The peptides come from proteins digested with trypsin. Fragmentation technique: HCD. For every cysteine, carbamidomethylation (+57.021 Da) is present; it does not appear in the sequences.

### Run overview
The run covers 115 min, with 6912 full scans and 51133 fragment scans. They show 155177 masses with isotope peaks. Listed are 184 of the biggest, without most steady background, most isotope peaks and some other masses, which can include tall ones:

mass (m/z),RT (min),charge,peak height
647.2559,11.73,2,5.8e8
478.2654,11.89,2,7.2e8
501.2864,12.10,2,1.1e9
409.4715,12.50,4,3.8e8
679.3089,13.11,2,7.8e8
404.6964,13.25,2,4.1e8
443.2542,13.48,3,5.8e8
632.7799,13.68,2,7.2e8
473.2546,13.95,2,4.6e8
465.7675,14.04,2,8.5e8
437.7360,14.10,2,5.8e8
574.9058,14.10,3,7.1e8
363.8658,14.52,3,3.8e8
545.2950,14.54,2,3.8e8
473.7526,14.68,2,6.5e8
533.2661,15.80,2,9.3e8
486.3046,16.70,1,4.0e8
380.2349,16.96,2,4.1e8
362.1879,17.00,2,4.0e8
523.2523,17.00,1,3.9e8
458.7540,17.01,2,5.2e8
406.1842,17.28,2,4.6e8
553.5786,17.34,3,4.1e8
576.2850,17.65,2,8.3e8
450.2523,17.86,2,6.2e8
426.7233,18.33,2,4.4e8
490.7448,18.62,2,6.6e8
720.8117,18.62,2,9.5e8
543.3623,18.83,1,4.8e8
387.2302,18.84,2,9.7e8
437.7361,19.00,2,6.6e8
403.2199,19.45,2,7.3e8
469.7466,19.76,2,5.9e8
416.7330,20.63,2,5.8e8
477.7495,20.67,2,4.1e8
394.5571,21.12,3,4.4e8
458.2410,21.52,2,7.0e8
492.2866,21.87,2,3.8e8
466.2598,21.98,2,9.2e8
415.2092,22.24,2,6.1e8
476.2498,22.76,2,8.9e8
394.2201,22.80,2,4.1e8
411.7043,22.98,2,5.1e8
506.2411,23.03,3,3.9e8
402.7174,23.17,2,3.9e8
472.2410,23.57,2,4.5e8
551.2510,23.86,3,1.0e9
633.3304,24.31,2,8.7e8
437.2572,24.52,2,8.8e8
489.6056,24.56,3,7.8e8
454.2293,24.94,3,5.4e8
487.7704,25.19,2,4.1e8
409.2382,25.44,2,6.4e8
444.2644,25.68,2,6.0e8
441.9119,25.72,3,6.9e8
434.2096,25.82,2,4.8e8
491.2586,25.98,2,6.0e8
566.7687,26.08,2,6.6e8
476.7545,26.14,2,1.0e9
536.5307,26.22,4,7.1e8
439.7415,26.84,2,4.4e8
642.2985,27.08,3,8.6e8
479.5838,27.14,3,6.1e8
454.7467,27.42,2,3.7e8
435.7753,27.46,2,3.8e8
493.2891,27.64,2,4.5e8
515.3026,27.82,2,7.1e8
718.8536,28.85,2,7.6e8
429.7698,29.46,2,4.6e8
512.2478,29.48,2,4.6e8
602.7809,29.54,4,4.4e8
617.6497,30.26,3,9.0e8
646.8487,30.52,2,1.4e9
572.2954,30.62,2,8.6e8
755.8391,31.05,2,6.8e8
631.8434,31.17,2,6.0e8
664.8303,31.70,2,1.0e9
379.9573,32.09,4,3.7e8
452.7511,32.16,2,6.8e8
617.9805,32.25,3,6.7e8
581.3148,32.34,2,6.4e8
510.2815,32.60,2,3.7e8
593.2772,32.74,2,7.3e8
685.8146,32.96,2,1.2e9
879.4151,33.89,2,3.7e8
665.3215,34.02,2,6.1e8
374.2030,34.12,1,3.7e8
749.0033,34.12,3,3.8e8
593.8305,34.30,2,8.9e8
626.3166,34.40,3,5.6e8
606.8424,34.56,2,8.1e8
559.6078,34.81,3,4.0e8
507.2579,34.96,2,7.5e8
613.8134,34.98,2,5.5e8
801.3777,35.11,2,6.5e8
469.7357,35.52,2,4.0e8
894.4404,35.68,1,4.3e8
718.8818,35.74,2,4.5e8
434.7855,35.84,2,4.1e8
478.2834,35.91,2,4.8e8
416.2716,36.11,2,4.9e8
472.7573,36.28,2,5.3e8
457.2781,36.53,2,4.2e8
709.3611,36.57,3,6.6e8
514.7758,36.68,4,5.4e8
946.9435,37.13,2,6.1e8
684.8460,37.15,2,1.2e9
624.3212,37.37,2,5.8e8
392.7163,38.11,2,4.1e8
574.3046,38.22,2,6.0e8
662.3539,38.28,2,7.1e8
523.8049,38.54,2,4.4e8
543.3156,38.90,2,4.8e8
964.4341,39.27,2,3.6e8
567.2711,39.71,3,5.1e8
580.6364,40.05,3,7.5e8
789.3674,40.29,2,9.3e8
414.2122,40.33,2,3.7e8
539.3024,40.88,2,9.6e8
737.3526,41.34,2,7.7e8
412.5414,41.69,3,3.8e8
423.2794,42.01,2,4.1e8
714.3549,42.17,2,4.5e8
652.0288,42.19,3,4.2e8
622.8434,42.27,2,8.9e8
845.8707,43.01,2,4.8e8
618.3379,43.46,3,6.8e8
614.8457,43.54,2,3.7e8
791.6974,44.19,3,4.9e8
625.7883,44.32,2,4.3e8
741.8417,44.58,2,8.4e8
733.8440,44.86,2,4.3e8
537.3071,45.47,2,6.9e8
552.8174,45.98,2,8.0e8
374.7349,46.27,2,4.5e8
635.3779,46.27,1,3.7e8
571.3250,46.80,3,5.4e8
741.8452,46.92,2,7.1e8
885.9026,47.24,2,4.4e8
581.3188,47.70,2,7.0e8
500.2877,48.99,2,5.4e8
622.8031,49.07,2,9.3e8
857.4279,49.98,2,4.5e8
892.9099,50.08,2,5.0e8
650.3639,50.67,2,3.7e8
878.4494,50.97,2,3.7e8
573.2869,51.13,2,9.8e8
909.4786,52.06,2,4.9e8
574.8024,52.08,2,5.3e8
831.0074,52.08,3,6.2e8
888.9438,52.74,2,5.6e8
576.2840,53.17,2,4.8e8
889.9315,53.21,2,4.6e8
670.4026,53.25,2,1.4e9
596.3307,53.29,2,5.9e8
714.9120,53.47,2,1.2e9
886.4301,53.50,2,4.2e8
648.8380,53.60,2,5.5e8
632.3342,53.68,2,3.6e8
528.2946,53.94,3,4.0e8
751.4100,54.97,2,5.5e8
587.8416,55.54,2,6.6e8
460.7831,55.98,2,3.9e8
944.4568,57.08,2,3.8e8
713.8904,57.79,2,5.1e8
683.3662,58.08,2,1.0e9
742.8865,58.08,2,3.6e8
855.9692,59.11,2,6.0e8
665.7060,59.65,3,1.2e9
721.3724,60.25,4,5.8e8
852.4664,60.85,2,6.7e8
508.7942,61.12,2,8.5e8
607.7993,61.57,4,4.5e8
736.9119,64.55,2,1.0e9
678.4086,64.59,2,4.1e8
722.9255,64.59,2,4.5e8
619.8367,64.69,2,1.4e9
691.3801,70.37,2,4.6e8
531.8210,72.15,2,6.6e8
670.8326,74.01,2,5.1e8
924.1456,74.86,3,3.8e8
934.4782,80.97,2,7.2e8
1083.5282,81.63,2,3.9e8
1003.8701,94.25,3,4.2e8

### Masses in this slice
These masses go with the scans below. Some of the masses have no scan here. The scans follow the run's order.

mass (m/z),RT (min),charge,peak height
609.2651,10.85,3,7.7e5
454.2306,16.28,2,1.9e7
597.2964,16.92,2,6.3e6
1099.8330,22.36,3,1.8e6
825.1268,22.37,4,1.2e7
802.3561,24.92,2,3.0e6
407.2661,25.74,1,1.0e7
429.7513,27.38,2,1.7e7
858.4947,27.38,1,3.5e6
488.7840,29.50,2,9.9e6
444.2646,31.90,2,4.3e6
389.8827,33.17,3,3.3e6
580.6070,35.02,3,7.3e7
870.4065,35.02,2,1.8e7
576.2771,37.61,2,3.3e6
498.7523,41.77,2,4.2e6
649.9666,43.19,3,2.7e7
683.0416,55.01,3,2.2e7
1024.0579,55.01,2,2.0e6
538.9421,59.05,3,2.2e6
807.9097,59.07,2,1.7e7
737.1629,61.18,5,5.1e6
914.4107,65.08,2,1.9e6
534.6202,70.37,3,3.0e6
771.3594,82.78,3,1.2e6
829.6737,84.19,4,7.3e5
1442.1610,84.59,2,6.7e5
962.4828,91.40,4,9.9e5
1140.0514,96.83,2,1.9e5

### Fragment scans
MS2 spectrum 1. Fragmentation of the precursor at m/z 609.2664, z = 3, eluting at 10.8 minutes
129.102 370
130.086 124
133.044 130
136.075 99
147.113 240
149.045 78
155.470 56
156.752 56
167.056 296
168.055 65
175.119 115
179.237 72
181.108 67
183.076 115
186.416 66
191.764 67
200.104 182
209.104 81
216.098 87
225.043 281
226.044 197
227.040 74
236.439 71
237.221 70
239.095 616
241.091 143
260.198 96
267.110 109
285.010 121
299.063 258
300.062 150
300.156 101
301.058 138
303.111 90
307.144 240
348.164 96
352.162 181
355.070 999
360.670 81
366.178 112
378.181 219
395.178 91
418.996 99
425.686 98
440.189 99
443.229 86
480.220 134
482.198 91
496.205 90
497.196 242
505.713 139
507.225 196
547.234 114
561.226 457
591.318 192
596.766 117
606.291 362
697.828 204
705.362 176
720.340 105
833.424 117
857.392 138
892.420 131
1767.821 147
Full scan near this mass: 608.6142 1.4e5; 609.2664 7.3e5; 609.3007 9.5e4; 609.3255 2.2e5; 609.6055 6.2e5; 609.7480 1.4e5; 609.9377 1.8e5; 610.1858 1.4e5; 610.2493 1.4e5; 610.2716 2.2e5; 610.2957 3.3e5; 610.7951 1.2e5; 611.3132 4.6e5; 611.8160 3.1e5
Best match: MGNEHATHDQVVEACK
Confidence: 0.90
Fragment ions: 147.113 y1, 307.144 y2, 378.181 y3, 507.225 y4, 606.291 y5, 705.362 y6, 833.424 y7, 697.828 y12^2, 303.111 b3, 497.196 b9^2, 561.226 b10^2, 129.102 y1-H2O, 130.086 y1-NH3, 300.156 int VEA, 480.220 int HDQV, 482.198 int THDQ, 133.044 immonium C(cam)

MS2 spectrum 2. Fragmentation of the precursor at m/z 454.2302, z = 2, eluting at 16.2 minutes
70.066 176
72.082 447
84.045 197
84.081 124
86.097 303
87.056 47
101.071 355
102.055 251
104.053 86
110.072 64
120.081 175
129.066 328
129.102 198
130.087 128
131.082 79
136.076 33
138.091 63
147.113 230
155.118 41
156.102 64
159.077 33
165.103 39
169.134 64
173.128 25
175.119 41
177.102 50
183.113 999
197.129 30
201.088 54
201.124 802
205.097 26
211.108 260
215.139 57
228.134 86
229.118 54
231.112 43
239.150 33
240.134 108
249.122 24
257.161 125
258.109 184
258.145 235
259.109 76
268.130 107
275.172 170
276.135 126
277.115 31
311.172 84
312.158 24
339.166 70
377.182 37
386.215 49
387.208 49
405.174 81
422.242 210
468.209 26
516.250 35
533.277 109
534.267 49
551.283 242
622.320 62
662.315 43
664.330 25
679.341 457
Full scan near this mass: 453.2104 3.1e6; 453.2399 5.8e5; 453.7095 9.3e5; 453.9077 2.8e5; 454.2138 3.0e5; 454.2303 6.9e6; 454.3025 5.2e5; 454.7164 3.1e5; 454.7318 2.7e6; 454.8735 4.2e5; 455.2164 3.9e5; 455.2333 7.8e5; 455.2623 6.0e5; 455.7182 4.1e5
Best match: EVGAEFQK
Confidence: 0.99
Fragment ions: 147.113 y1, 275.172 y2, 422.242 y3, 551.283 y4, 622.320 y5, 679.341 y6, 229.118 b2, 129.102 y1-H2O, 130.087 y1-NH3, 257.161 y2-H2O, 533.277 y4-H2O, 662.315 y6-NH3, 211.108 b2-H2O, 268.130 b3-H2O, 339.166 b4-H2O, 468.209 b5-H2O, 102.055 a1, 201.124 a2, 258.145 a3, 129.066 int GA, 201.088 int AE, 228.134 int VGA, 258.109 int GAE, 276.135 int FQ, 405.174 int EFQ, 72.082 immonium V, 84.045 immonium E-H2O, 84.081 immonium K-NH3, 101.071 immonium Q, 120.081 immonium F

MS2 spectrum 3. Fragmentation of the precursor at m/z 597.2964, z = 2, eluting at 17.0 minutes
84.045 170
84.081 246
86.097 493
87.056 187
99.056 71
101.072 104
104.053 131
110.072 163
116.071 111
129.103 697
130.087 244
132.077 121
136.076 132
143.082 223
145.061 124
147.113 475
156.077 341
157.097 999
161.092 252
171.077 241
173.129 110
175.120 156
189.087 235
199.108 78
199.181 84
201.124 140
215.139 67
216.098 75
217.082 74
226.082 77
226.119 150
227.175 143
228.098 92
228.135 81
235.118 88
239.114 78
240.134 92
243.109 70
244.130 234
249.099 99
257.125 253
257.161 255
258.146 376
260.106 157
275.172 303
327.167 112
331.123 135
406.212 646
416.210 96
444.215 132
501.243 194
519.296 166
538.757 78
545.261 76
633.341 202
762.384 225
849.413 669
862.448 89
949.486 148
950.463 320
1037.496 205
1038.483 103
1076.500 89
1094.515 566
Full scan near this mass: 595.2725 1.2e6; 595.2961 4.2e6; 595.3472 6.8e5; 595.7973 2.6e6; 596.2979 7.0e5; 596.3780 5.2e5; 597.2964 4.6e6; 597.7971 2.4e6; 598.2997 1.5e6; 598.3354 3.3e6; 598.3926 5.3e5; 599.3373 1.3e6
Best match: VGSTSENIMQK
Confidence: 0.99
Fragment ions: 147.113 y1, 275.172 y2, 406.212 y3, 519.296 y4, 633.341 y5, 762.384 y6, 849.413 y7, 950.463 y8, 1037.496 y9, 1094.515 y10, 157.097 b2, 244.130 b3, 130.087 y1-NH3, 257.161 y2-H2O, 258.146 y2-NH3, 416.210 y7-H2O^2, 1076.500 y10-H2O, 538.757 y10-H2O^2, 226.119 b3-H2O, 327.167 b4-H2O, 129.103 a2, 145.061 int GS, 161.092 int ST-CO, 171.077 int ST-H2O, 189.087 int ST, 217.082 int SE, 228.135 int NI, 260.106 int MQ, 331.123 int SEN, 84.045 immonium E-H2O, 84.081 immonium K-NH3, 86.097 immonium L/I, 87.056 immonium N, 101.072 immonium Q, 104.053 immonium M

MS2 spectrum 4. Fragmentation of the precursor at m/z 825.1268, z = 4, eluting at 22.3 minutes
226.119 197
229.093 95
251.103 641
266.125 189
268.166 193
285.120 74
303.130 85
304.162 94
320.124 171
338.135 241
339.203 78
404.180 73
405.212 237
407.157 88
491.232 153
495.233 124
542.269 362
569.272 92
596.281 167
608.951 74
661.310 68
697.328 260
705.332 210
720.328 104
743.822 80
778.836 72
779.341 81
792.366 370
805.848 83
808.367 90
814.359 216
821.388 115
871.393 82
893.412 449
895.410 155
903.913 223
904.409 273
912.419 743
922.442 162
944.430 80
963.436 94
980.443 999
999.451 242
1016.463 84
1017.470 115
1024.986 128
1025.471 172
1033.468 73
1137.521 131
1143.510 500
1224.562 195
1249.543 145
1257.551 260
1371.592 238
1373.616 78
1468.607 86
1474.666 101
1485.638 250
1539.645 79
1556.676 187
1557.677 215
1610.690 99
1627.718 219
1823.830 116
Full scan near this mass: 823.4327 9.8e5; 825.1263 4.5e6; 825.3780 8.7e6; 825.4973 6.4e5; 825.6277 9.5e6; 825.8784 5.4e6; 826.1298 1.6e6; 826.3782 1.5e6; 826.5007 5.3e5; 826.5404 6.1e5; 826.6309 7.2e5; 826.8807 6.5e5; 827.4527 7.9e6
Best match: SYSSQTTTQHQPQPVAANNNYSTSYHTER
Confidence: 0.99
Fragment ions: 304.162 y2, 405.212 y3, 542.269 y4, 705.332 y5, 792.366 y6, 893.412 y7, 980.443 y8, 1143.510 y9, 1257.551 y10, 1371.592 y11, 1485.638 y12, 1556.676 y13, 778.836 y13^2, 1627.718 y14, 814.359 y14^2, 1823.830 y16, 912.419 y16^2, 1016.463 y27^3, 251.103 b2, 338.135 b3, 1249.543 b11, 1474.666 b13, 1468.607 y12-NH3, 1539.645 y13-NH3, 1610.690 y14-NH3, 805.848 y14-NH3^2, 903.913 y16-NH3^2, 320.124 b3-H2O, 407.157 b4-H2O, 226.119 int QP, 229.093 int NN, 266.125 int QH, 268.166 int PVA, 285.120 int SSQ-H2O, 303.130 int SSQ, 339.203 int PVAA, 404.180 int SSQT, 495.233 int TQHQ, 779.341 y13^2 13C, 904.409 y16-NH3^2 13C, 1557.677 y13 13C

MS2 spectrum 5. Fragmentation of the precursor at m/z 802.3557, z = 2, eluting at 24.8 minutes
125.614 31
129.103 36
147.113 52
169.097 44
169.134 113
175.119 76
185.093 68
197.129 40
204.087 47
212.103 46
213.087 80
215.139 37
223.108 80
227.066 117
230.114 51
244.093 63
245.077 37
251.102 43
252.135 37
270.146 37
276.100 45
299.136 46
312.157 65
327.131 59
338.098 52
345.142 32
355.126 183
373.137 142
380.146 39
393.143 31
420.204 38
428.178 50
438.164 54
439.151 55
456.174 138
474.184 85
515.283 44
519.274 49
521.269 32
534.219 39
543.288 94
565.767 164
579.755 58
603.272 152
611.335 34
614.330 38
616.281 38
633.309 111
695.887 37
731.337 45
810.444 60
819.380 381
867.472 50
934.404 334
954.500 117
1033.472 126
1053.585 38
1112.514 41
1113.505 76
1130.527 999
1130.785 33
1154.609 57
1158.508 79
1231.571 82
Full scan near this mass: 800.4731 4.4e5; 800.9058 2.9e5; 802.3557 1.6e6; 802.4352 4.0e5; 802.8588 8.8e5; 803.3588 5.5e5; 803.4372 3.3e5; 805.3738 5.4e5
Best match: EDQTPVDGENVNMR
Confidence: 0.99
Fragment ions: 175.119 y1, 420.204 y3, 519.274 y4, 633.309 y5, 819.380 y7, 934.404 y8, 1033.472 y9, 1130.527 y10, 565.767 y10^2, 1231.571 y11, 616.281 y11^2, 245.077 b2, 373.137 b3, 474.184 b4, 1112.514 y10-H2O, 1113.505 y10-NH3, 227.066 b2-H2O, 355.126 b3-H2O, 456.174 b4-H2O, 345.142 a3, 169.134 int PV-CO, 197.129 int PV, 212.103 int QT-H2O, 230.114 int QT, 244.093 int DQ, 312.157 int PVD

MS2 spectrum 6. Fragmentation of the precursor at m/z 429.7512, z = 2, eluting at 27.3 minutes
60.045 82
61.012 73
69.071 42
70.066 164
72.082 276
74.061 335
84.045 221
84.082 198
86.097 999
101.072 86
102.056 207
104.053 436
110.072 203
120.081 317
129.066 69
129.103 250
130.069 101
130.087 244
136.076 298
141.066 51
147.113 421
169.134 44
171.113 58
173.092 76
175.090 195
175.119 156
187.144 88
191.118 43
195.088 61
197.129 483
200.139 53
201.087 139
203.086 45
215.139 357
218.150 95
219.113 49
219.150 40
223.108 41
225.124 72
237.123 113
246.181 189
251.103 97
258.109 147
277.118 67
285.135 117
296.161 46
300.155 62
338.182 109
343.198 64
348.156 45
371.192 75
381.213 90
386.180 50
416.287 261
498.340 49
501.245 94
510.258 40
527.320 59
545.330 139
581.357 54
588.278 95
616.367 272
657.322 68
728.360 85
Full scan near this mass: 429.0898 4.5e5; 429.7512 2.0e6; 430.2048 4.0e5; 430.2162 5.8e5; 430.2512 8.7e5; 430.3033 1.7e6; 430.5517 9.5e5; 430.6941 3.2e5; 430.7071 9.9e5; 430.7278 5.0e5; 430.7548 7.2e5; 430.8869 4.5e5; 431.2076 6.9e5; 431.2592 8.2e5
Best match: ELAEGLVK
Confidence: 0.90
Fragment ions: 147.113 y1, 246.181 y2, 416.287 y4, 545.330 y5, 616.367 y6, 129.103 y1-H2O, 130.087 y1-NH3, 527.320 y5-H2O, 225.124 b2-H2O, 296.161 b3-H2O, 102.056 a1, 215.139 a2, 258.109 int AEG, 300.155 int EGL, 371.192 int LAEG, 72.082 immonium V, 84.045 immonium E-H2O, 84.082 immonium K-NH3, 86.097 immonium L/I

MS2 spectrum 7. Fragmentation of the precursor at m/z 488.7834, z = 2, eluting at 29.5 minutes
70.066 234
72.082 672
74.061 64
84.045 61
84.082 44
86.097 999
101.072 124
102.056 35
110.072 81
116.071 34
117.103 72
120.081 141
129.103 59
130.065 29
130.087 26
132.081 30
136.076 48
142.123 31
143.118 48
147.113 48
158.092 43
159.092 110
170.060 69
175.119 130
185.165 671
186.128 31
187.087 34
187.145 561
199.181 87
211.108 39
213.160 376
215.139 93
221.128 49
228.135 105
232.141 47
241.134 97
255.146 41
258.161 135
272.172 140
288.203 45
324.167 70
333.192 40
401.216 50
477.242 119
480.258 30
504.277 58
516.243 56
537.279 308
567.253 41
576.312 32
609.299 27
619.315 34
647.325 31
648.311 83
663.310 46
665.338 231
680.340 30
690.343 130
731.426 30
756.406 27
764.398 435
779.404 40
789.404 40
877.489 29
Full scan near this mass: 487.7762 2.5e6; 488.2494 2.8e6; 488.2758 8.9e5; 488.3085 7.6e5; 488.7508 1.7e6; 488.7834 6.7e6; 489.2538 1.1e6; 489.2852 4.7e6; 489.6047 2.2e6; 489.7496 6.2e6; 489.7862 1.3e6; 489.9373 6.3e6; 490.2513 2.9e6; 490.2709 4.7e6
Best match: VIVQGFTGR
Confidence: 0.99
Fragment ions: 175.119 y1, 232.141 y2, 333.192 y3, 480.258 y4, 537.279 y5, 665.338 y6, 877.489 y8, 213.160 b2, 158.092 y1-NH3, 647.325 y6-H2O, 648.311 y6-NH3, 324.167 y6-H2O^2, 185.165 a2, 228.135 int VQ, 72.082 immonium V, 74.061 immonium T, 84.045 immonium Q-NH3, 86.097 immonium L/I, 101.072 immonium Q, 120.081 immonium F

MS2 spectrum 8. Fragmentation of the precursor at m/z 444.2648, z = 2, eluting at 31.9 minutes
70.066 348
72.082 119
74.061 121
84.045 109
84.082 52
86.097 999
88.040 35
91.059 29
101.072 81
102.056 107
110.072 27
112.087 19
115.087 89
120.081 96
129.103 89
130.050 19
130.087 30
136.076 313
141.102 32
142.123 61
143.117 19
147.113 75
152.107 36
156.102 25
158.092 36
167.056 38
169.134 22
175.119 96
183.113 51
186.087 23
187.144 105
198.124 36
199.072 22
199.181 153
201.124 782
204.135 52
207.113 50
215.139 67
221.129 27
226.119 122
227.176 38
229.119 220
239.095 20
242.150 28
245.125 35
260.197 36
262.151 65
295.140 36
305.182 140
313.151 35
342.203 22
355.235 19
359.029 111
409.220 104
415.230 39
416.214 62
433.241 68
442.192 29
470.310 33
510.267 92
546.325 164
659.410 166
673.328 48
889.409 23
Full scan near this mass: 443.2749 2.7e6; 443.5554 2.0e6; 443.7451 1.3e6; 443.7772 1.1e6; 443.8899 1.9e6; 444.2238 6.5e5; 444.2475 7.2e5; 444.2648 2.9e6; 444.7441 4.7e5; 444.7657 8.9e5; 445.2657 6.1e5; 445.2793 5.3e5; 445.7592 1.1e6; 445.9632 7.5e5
Best match: DLLLQTGK
Confidence: 0.99
Fragment ions: 147.113 y1, 204.135 y2, 305.182 y3, 433.241 y4, 546.325 y5, 659.410 y6, 229.119 b2, 342.203 b3, 129.103 y1-H2O, 130.087 y1-NH3, 415.230 y4-H2O, 416.214 y4-NH3, 88.040 a1, 201.124 a2, 199.181 int LL-CO, 227.176 int LL, 242.150 int LQ, 355.235 int LLQ, 74.061 immonium T, 84.045 immonium Q-NH3, 84.082 immonium K-NH3, 86.097 immonium L/I, 101.072 immonium Q
Further peaks fit a co-eluting peptide: LTPQSEYTFSR/3 at m/z 443.56, with 175.119 y1, 215.139 b2, 262.151 y2, 409.220 y3, 510.267 y4, 673.328 y5, 889.409 y7

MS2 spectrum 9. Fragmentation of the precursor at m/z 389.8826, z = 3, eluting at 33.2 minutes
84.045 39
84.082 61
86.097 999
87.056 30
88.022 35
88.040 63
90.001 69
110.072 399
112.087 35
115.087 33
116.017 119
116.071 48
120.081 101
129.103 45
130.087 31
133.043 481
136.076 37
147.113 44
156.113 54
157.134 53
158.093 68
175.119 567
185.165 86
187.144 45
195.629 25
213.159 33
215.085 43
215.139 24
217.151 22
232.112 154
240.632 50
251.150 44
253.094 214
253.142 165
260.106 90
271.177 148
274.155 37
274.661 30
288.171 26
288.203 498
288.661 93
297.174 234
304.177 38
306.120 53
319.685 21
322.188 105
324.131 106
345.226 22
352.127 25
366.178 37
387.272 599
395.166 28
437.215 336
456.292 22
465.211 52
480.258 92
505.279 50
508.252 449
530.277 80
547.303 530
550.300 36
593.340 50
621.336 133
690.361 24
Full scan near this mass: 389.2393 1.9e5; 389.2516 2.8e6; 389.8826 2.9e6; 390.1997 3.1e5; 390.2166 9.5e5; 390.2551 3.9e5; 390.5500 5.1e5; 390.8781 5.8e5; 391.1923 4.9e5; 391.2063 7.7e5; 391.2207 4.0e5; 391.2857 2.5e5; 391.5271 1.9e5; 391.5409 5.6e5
Best match: ALHDALCVIR
Confidence: 0.99
Fragment ions: 175.119 y1, 288.203 y2, 387.272 y3, 547.303 y4, 274.155 y4^2, 322.188 b3, 437.215 b4, 508.252 b5, 621.336 b6, 158.093 y1-NH3, 271.177 y2-NH3, 530.277 y4-NH3, 304.177 b3-H2O, 157.134 a2, 480.258 a5, 593.340 a6, 185.165 int VI-CO, 213.159 int VI, 232.112 int CV-CO, 251.150 int LH, 253.094 int HD, 260.106 int CV, 324.131 int HDA, 366.178 int LHD, 86.097 immonium L/I, 88.040 immonium D, 110.072 immonium H, 112.087 immonium R-NH3, 133.043 immonium C(cam)

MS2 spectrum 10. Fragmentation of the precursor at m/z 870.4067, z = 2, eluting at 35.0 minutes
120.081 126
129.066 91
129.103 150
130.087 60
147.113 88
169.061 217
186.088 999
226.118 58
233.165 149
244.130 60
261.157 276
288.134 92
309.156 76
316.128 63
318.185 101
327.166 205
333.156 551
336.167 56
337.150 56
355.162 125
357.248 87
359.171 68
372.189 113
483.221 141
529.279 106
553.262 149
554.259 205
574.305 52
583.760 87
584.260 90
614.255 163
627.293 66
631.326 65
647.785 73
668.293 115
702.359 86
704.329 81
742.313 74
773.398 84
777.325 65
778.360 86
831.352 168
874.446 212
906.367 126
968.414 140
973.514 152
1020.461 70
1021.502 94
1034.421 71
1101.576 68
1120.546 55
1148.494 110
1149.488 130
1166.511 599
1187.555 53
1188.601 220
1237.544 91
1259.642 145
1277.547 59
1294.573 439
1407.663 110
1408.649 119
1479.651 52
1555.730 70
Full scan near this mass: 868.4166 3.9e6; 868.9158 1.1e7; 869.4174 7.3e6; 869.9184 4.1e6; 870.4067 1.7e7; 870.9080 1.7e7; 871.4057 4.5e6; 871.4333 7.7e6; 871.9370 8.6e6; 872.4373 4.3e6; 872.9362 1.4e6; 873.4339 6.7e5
Best match: GQFLGAPTHYDYENK
Confidence: 0.99
Fragment ions: 147.113 y1, 261.157 y2, 553.262 y4, 668.293 y5, 831.352 y6, 968.414 y7, 1166.511 y9, 583.760 y9^2, 1237.544 y10, 1294.573 y11, 647.785 y11^2, 1407.663 y12, 704.329 y12^2, 186.088 b2, 333.156 b3, 574.305 b6, 1187.555 b11, 1479.651 b13, 129.103 y1-H2O, 130.087 y1-NH3, 244.130 y2-NH3, 372.189 y3-H2O, 1148.494 y9-H2O, 1149.488 y9-NH3, 1277.547 y11-NH3, 169.061 b2-NH3, 316.128 b3-NH3, 129.066 int GA, 226.118 int GAP, 318.185 int FLG, 327.166 int GAPT, 336.167 int PTH, 614.255 int PTHYD, 777.325 int PTHYDY, 120.081 immonium F, 584.260 y9^2 13C

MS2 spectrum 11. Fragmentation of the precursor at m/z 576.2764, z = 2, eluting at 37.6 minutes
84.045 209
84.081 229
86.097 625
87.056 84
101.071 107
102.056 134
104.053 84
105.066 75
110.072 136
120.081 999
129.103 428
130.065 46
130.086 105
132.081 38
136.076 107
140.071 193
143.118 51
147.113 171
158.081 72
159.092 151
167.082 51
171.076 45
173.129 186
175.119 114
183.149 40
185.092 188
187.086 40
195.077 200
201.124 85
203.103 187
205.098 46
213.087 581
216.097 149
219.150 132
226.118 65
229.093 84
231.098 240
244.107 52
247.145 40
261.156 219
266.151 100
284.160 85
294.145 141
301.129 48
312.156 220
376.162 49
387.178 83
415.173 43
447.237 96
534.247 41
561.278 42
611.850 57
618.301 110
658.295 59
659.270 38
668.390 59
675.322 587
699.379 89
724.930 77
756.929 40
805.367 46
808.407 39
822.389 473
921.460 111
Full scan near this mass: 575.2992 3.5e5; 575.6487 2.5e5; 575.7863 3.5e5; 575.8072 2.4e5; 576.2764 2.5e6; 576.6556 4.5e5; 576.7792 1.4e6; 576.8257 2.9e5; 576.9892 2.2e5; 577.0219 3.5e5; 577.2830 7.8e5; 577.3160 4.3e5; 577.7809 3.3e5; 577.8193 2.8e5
Best match: unidentified

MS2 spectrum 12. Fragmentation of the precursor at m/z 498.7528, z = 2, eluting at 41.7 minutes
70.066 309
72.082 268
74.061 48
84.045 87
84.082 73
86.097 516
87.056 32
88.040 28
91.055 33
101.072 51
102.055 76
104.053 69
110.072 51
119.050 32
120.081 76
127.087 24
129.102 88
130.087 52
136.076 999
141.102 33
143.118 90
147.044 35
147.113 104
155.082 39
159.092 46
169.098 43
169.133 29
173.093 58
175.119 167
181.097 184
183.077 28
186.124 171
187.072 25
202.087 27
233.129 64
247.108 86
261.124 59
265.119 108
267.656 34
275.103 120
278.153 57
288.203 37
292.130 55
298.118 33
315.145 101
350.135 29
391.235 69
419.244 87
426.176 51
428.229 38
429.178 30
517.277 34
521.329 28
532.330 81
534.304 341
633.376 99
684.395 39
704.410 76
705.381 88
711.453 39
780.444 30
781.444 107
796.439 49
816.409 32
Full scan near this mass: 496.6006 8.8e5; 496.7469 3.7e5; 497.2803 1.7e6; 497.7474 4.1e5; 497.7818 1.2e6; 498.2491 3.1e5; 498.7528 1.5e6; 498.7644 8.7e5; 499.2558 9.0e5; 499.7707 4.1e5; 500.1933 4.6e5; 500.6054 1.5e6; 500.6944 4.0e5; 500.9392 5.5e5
Best match: YQWQIMK
Confidence: 0.98
Fragment ions: 147.113 y1, 278.153 y2, 391.235 y3, 705.381 y5, 292.130 b2, 129.102 y1-H2O, 130.087 y1-NH3, 261.124 y2-NH3, 816.409 y6-NH3, 275.103 b2-NH3, 428.229 int WQI, 84.045 immonium Q-NH3, 84.082 immonium K-NH3, 86.097 immonium L/I, 101.072 immonium Q, 104.053 immonium M, 136.076 immonium Y, 159.092 immonium W

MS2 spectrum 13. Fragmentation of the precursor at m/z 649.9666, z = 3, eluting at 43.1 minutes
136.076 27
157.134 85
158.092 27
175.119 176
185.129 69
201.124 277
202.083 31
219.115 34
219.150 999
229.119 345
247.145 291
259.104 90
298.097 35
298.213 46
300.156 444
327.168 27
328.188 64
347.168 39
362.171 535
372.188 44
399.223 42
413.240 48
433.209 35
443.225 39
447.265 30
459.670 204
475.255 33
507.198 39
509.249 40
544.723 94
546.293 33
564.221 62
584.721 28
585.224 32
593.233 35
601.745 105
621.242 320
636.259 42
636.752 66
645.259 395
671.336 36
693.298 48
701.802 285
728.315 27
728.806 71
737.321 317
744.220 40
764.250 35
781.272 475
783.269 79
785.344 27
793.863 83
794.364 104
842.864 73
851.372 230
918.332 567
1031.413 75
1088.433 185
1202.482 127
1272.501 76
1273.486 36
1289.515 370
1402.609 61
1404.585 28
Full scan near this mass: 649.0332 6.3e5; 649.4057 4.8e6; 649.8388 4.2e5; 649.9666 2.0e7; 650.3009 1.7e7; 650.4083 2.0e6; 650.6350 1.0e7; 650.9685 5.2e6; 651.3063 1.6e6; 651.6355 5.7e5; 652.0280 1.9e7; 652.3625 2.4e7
Best match: FVDLAISNGLHCGGCGDR
Confidence: 0.99
Fragment ions: 175.119 y1, 347.168 y3, 507.198 y4, 564.221 y5, 621.242 y6, 781.272 y7, 918.332 y8, 459.670 y8^2, 1031.413 y9, 1088.433 y10, 544.723 y10^2, 1202.482 y11, 601.745 y11^2, 1289.515 y12, 645.259 y12^2, 1402.609 y13, 701.802 y13^2, 737.321 y14^2, 793.863 y15^2, 851.372 y16^2, 247.145 b2, 362.171 b3, 475.255 b4, 546.293 b5, 158.092 y1-NH3, 764.250 y7-NH3, 593.233 y11-NH3^2, 636.259 y12-H2O^2, 636.752 y12-NH3^2, 728.315 y14-H2O^2, 728.806 y14-NH3^2, 785.344 y15-NH3^2, 842.864 y16-NH3^2, 219.150 a2, 157.134 int LA-CO, 185.129 int LA, 201.124 int IS, 202.083 int SN, 229.119 int DL, 259.104 int SNG, 298.097 int HC, 298.213 int LAI, 300.156 int DLA, 328.188 int VDL, 372.188 int ISNG, 399.223 int VDLA, 413.240 int DLAI, 794.364 y15^2 13C

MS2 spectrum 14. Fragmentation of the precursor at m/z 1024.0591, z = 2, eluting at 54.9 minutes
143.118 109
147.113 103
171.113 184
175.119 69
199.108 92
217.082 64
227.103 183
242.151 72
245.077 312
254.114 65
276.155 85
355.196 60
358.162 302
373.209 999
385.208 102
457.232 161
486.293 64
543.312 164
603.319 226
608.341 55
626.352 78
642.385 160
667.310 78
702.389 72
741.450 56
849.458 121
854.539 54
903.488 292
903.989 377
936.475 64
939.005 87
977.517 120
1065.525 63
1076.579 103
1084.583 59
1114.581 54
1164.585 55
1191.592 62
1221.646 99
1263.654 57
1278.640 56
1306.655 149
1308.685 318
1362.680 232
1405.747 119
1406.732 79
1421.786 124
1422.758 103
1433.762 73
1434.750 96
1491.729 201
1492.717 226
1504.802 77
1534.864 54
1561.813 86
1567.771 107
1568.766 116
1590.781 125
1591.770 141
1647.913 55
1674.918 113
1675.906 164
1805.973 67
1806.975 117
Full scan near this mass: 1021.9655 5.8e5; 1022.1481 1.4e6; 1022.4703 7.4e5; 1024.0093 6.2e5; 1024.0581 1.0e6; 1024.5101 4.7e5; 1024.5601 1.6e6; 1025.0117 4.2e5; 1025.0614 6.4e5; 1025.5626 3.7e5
Best match: AVAPSSLISHDDLVVGLPEK
Confidence: 0.99
Fragment ions: 147.113 y1, 276.155 y2, 373.209 y3, 486.293 y4, 543.312 y5, 642.385 y6, 741.450 y7, 854.539 y8, 1084.583 y10, 1221.646 y11, 1308.685 y12, 1421.786 y13, 1534.864 y14, 1805.973 y17, 903.488 y17^2, 939.005 y18^2, 171.113 b2, 242.151 b3, 626.352 b7, 1306.655 b13, 1405.747 b14, 1504.802 b15, 1561.813 b16, 1674.918 b17, 355.196 y3-H2O, 702.389 y13-H2O^2, 608.341 b7-H2O, 143.118 a2, 199.108 int PE-CO, 227.103 int PE, 385.208 int PSSL, 903.989 y17^2 13C, 1806.975 y17 13C
Further peaks fit a co-eluting peptide: DEIVVEGNDVQFVSQAAAR/2 at m/z 1024.01, with 175.119 y1, 245.077 b2, 358.162 b3, 457.232 b4, 603.319 y6, 849.458 y8, 977.517 y9, 1076.579 y10, 1362.680 y13, 1491.729 y14, 1590.781 y15

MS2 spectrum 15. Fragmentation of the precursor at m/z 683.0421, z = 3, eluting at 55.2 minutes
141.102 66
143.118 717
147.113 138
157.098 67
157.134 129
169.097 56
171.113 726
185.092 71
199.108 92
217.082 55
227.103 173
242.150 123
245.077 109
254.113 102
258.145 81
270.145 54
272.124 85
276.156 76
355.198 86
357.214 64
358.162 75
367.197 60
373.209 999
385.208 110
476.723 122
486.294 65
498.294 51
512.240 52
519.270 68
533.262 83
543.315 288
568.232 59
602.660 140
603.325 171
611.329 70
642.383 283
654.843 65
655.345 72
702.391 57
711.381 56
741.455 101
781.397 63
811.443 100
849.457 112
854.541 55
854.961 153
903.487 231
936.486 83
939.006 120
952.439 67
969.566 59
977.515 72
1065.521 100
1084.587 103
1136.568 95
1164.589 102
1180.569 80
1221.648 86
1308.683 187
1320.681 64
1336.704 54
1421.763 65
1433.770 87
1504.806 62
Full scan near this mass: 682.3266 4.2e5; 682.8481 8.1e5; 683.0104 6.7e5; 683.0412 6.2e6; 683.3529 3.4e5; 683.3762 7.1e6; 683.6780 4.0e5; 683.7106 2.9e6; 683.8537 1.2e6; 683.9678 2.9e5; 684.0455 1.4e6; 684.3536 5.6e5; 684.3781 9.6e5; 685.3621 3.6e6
Same neutral mass as scan 14, in a different charge state and at about the same time. Recurring here: that scan's y7, y8, y10, y11, y12, y13, y17^2 and y18^2.
Best match: AVAPSSLISHDDLVVGLPEK
Confidence: 0.99
Fragment ions: 147.113 y1, 276.156 y2, 373.209 y3, 486.294 y4, 543.315 y5, 642.383 y6, 741.455 y7, 854.541 y8, 969.566 y9, 1084.587 y10, 1221.648 y11, 611.329 y11^2, 1308.683 y12, 654.843 y12^2, 1421.763 y13, 711.381 y13^2, 811.443 y15^2, 854.961 y16^2, 903.487 y17^2, 602.660 y17^3, 939.006 y18^2, 171.113 b2, 242.150 b3, 1504.806 b15, 258.145 y2-H2O, 355.198 y3-H2O, 143.118 a2, 141.102 int AP-CO, 157.098 int VG, 169.097 int AP, 185.092 int PS, 199.108 int PE-CO, 227.103 int PE, 254.113 int PSS-H2O, 272.124 int PSS, 385.208 int PSSL, 498.294 int PSSLI, 655.345 y12^2 13C

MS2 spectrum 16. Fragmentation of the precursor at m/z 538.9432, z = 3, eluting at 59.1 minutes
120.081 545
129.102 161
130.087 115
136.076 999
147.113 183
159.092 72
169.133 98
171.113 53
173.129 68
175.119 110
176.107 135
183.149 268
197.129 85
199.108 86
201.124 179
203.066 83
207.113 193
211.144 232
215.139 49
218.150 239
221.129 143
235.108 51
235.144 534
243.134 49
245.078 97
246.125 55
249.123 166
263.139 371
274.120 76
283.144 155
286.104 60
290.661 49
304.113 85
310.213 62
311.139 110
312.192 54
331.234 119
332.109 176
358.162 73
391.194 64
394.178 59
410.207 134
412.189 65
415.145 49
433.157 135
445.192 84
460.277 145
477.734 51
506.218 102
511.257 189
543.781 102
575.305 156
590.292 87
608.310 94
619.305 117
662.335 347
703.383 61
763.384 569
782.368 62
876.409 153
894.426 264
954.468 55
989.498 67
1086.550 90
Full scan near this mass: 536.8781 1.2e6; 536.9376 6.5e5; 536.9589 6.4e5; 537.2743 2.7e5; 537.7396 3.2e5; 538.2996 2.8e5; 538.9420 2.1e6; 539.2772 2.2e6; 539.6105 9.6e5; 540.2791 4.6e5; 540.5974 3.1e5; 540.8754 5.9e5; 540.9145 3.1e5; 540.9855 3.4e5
Best match: VYFTPLMTSDELAK
Confidence: 0.99
Fragment ions: 147.113 y1, 218.150 y2, 331.234 y3, 460.277 y4, 575.305 y5, 662.335 y6, 763.384 y7, 894.426 y8, 263.139 b2, 410.207 b3, 511.257 b4, 608.310 b5, 129.102 y1-H2O, 130.087 y1-NH3, 201.124 y2-NH3, 876.409 y8-H2O, 989.498 y9-H2O, 1086.550 y10-H2O, 543.781 y10-H2O^2, 590.292 b5-H2O, 703.383 b6-H2O, 235.144 a2, 171.113 int TP-CO, 183.149 int PL-CO, 199.108 int TP, 203.066 int SD, 211.144 int PL, 215.139 int EL-CO, 221.129 int FT-CO, 243.134 int EL, 245.078 int DE, 249.123 int FT, 283.144 int YF-CO, 286.104 int TSD-H2O, 304.113 int TSD, 311.139 int YF, 312.192 int TPL, 332.109 int SDE, 358.162 int DEL, 394.178 int YFT-H2O, 412.189 int YFT, 433.157 int TSDE, 445.192 int SDEL, 120.081 immonium F, 136.076 immonium Y

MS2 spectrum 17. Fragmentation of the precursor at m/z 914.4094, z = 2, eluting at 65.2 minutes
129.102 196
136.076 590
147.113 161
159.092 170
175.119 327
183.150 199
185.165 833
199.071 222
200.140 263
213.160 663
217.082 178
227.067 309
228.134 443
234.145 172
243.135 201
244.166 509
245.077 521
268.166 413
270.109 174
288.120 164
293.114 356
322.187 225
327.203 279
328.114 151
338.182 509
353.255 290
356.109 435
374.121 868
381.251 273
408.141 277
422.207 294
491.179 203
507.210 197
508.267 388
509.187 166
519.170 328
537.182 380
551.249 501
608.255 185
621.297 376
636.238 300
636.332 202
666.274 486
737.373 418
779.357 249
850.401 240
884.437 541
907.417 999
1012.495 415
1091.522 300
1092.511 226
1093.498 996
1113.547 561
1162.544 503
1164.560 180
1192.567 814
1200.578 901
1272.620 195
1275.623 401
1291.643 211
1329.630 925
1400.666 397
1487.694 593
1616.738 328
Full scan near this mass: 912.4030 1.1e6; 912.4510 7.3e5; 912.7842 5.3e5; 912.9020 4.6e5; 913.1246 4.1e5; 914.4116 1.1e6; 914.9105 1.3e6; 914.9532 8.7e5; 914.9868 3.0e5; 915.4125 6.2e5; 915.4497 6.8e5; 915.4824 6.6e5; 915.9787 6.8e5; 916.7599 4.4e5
Best match: EDEYVVWGAIDEGMSK
Confidence: 0.99
Fragment ions: 147.113 y1, 234.145 y2, 422.207 y4, 551.249 y5, 666.274 y6, 779.357 y7, 850.401 y8, 907.417 y9, 1093.498 y10, 1192.567 y11, 1291.643 y12, 245.077 b2, 374.121 b3, 537.182 b4, 1162.544 b10, 129.102 y1-H2O, 227.067 b2-H2O, 356.109 b3-H2O, 519.170 b4-H2O, 217.082 a2, 509.187 a4, 408.141 int DEY, 507.210 int DEYV, 136.076 immonium Y, 159.092 immonium W

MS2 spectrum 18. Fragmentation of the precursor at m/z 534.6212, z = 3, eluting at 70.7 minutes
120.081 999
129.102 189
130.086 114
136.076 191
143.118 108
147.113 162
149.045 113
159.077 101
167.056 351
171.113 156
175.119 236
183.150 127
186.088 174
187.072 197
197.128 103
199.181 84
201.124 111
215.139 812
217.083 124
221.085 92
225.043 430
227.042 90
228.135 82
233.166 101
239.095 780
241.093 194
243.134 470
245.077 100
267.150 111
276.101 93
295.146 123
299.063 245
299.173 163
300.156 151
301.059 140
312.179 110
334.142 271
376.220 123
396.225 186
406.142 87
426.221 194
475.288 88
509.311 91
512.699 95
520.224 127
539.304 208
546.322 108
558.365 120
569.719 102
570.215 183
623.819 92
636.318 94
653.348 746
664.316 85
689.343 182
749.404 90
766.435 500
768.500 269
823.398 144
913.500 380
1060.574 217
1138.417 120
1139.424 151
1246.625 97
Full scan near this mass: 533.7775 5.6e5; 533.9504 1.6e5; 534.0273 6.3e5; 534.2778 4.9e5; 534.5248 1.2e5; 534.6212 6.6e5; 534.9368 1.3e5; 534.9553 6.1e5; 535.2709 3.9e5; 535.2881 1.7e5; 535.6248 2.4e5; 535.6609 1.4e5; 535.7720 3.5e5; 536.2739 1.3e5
Best match: LEIGEFFINLNHR
Confidence: 0.99
Fragment ions: 175.119 y1, 312.179 y2, 426.221 y3, 539.304 y4, 653.348 y5, 766.435 y6, 913.500 y7, 1060.574 y8, 1246.625 y10, 623.819 y10^2, 243.134 b2, 689.343 b6, 636.318 y5-NH3, 749.404 y6-NH3, 215.139 a2, 143.118 int IG-CO, 159.077 int GE-CO, 171.113 int IG, 187.072 int GE, 228.135 int IN, 267.150 int FF-CO, 295.146 int FF, 300.156 int EIG, 334.142 int GEF, 120.081 immonium F

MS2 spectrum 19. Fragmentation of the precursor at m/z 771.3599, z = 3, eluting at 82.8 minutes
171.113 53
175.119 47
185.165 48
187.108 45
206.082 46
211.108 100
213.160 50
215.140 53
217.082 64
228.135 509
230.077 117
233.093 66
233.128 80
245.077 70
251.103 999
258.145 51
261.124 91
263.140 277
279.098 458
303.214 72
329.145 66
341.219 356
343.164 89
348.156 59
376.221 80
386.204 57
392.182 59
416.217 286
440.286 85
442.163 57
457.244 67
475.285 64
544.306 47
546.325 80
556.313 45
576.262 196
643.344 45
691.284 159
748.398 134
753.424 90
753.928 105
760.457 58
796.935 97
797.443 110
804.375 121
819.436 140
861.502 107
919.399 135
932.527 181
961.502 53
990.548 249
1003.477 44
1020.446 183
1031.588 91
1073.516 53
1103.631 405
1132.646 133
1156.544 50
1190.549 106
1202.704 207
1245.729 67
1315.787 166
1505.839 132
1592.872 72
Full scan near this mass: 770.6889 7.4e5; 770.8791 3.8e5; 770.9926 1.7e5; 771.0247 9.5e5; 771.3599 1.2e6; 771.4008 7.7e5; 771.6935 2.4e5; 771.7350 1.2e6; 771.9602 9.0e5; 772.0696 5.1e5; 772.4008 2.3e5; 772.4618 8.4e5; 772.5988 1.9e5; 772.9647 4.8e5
Best match: DYYYTMLGLGLTDLDGDEQK as its M+2 isotope
Confidence: 0.90
Fragment ions: 576.262 y5, 691.284 y6, 804.375 y7, 919.399 y8, 1020.446 y9, 1190.549 y11, 279.098 b2, 442.163 b3, 258.145 y2-NH3, 386.204 y3-H2O, 251.103 a2, 228.135 int GLG, 341.219 int LGLG

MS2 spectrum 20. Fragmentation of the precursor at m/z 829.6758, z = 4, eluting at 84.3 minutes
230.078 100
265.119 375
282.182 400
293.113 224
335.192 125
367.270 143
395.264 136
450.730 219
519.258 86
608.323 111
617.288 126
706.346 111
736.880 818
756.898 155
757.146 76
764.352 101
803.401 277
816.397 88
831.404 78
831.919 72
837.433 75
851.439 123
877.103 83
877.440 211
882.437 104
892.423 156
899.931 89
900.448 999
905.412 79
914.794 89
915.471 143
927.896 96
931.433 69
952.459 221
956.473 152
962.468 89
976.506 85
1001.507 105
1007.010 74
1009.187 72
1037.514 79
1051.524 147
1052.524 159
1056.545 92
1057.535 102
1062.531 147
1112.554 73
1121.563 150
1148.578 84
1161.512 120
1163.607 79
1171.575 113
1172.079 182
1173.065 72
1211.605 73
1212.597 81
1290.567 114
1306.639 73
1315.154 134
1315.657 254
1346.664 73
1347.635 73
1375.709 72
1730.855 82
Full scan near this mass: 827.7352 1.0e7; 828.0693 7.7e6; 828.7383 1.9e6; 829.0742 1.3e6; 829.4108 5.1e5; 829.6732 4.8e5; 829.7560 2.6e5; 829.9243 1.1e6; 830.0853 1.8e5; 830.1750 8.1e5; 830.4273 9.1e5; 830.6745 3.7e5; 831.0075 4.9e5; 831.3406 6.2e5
Best match: YEPALISSLTETVIHSNLFYHPPPTMTEK
Confidence: 0.99
Fragment ions: 706.346 y6, 803.401 y7, 900.448 y8, 450.730 y8^2, 1037.514 y9, 519.258 y9^2, 1347.635 y11, 831.404 y14^2, 899.931 y15^2, 956.473 y16^2, 1056.545 y18^2, 1171.575 y20^2, 1315.154 y23^2, 877.103 y23^3, 914.794 y24^3, 1051.524 y28^3, 293.113 b2, 882.437 y8-H2O, 1112.554 y19-NH3^2, 1306.639 y23-NH3^2, 976.506 b18-NH3^2, 265.119 a2, 282.182 int PAL, 395.264 int PALI, 877.440 y23^3 13C, 1172.079 y20^2 13C, 1315.657 y23^2 13C

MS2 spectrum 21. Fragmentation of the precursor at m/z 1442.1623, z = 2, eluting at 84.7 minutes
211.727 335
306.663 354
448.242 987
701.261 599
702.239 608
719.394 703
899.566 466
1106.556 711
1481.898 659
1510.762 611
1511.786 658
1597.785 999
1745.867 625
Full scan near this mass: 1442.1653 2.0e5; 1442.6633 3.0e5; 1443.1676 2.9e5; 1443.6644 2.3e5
Best match: EMTNNEFATTFSGSFLSNWTAVSDVK
Confidence: 0.60
Competing matches: another sequence or form (0.40)
Fragment ions: 448.242 y4, 719.394 y7, 1106.556 y10, 1510.762 y14, 1597.785 y15, 701.261 b6-H2O, 702.239 b6-NH3

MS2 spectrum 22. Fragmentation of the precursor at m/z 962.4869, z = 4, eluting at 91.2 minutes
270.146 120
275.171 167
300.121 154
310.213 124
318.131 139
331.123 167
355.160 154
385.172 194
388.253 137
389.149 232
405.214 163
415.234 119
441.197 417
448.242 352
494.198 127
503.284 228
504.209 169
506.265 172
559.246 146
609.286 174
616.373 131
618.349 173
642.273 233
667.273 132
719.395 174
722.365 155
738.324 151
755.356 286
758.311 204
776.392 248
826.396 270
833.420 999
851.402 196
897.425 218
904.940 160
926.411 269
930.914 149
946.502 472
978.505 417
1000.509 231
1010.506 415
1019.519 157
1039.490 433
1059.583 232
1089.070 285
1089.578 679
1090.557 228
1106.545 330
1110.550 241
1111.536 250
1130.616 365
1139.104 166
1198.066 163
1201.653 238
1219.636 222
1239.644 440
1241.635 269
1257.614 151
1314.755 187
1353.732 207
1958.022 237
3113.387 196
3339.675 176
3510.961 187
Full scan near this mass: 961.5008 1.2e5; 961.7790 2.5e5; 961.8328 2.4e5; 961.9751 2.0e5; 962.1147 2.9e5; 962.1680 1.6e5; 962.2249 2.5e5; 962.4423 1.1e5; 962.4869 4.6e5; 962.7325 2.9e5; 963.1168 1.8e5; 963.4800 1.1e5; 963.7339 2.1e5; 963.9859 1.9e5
Best match: TSEPIDDPAIAYSSSGGGALPATDQELAALLGCLDIQK as its M+2 isotope
Confidence: 0.90
Fragment ions: 275.171 y2, 388.253 y3, 503.284 y4, 616.373 y5, 776.392 y6, 833.420 y7, 946.502 y8, 1059.583 y9, 1130.616 y10, 1201.653 y11, 1314.755 y12, 978.505 y18^2, 318.131 b3, 758.311 b7, 926.411 b9, 1039.490 b10, 1110.550 b11, 1090.557 y21-NH3^2, 300.121 b3-H2O, 270.146 int PAT, 385.172 int PATD, 389.149 int CLD, 441.197 int PIDD, 609.286 int PIDDPA, 642.273 int PATDQE

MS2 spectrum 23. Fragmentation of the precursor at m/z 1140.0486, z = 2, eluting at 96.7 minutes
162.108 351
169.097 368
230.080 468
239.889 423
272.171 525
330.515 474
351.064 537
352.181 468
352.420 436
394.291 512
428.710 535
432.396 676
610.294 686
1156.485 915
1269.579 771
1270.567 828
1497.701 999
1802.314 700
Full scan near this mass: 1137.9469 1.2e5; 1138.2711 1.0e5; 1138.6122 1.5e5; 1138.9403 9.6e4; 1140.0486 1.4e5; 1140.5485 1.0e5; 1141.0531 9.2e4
Best match: FGGNFFINLLGTWSDNTGYR
Confidence: 0.60
Competing matches: another sequence or form (0.40)
Fragment ions: 610.294 y5, 1156.485 y10, 1269.579 y11

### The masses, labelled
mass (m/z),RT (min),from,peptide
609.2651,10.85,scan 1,MGNEHATHDQVVEACK
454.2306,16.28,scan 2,EVGAEFQK
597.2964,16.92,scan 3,VGSTSENIMQK
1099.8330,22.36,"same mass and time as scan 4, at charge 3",SYSSQTTTQHQPQPVAANNNYSTSYHTER
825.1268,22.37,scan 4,SYSSQTTTQHQPQPVAANNNYSTSYHTER
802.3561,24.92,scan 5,EDQTPVDGENVNMR
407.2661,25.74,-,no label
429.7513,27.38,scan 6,ELAEGLVK
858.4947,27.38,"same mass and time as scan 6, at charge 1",ELAEGLVK
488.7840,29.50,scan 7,VIVQGFTGR
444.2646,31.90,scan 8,DLLLQTGK
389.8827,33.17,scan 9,ALHDALCVIR
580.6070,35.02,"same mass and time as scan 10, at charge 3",GQFLGAPTHYDYENK
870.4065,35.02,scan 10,GQFLGAPTHYDYENK
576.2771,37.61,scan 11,no label
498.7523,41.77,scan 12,YQWQIMK
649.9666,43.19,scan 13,FVDLAISNGLHCGGCGDR
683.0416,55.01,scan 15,AVAPSSLISHDDLVVGLPEK
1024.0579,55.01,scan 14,AVAPSSLISHDDLVVGLPEK
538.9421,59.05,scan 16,VYFTPLMTSDELAK
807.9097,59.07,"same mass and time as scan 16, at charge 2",VYFTPLMTSDELAK
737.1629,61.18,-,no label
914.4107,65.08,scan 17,EDEYVVWGAIDEGMSK
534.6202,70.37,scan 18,LEIGEFFINLNHR
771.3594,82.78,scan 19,DYYYTMLGLGLTDLDGDEQK as its M+2 isotope
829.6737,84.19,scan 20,YEPALISSLTETVIHSNLFYHPPPTMTEK
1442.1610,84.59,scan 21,EMTNNEFATTFSGSFLSNWTAVSDVK (uncertain)
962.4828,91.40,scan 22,TSEPIDDPAIAYSSSGGGALPATDQELAALLGCLDIQK as its M+2 isotope
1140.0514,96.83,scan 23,FGGNFFINLLGTWSDNTGYR (uncertain)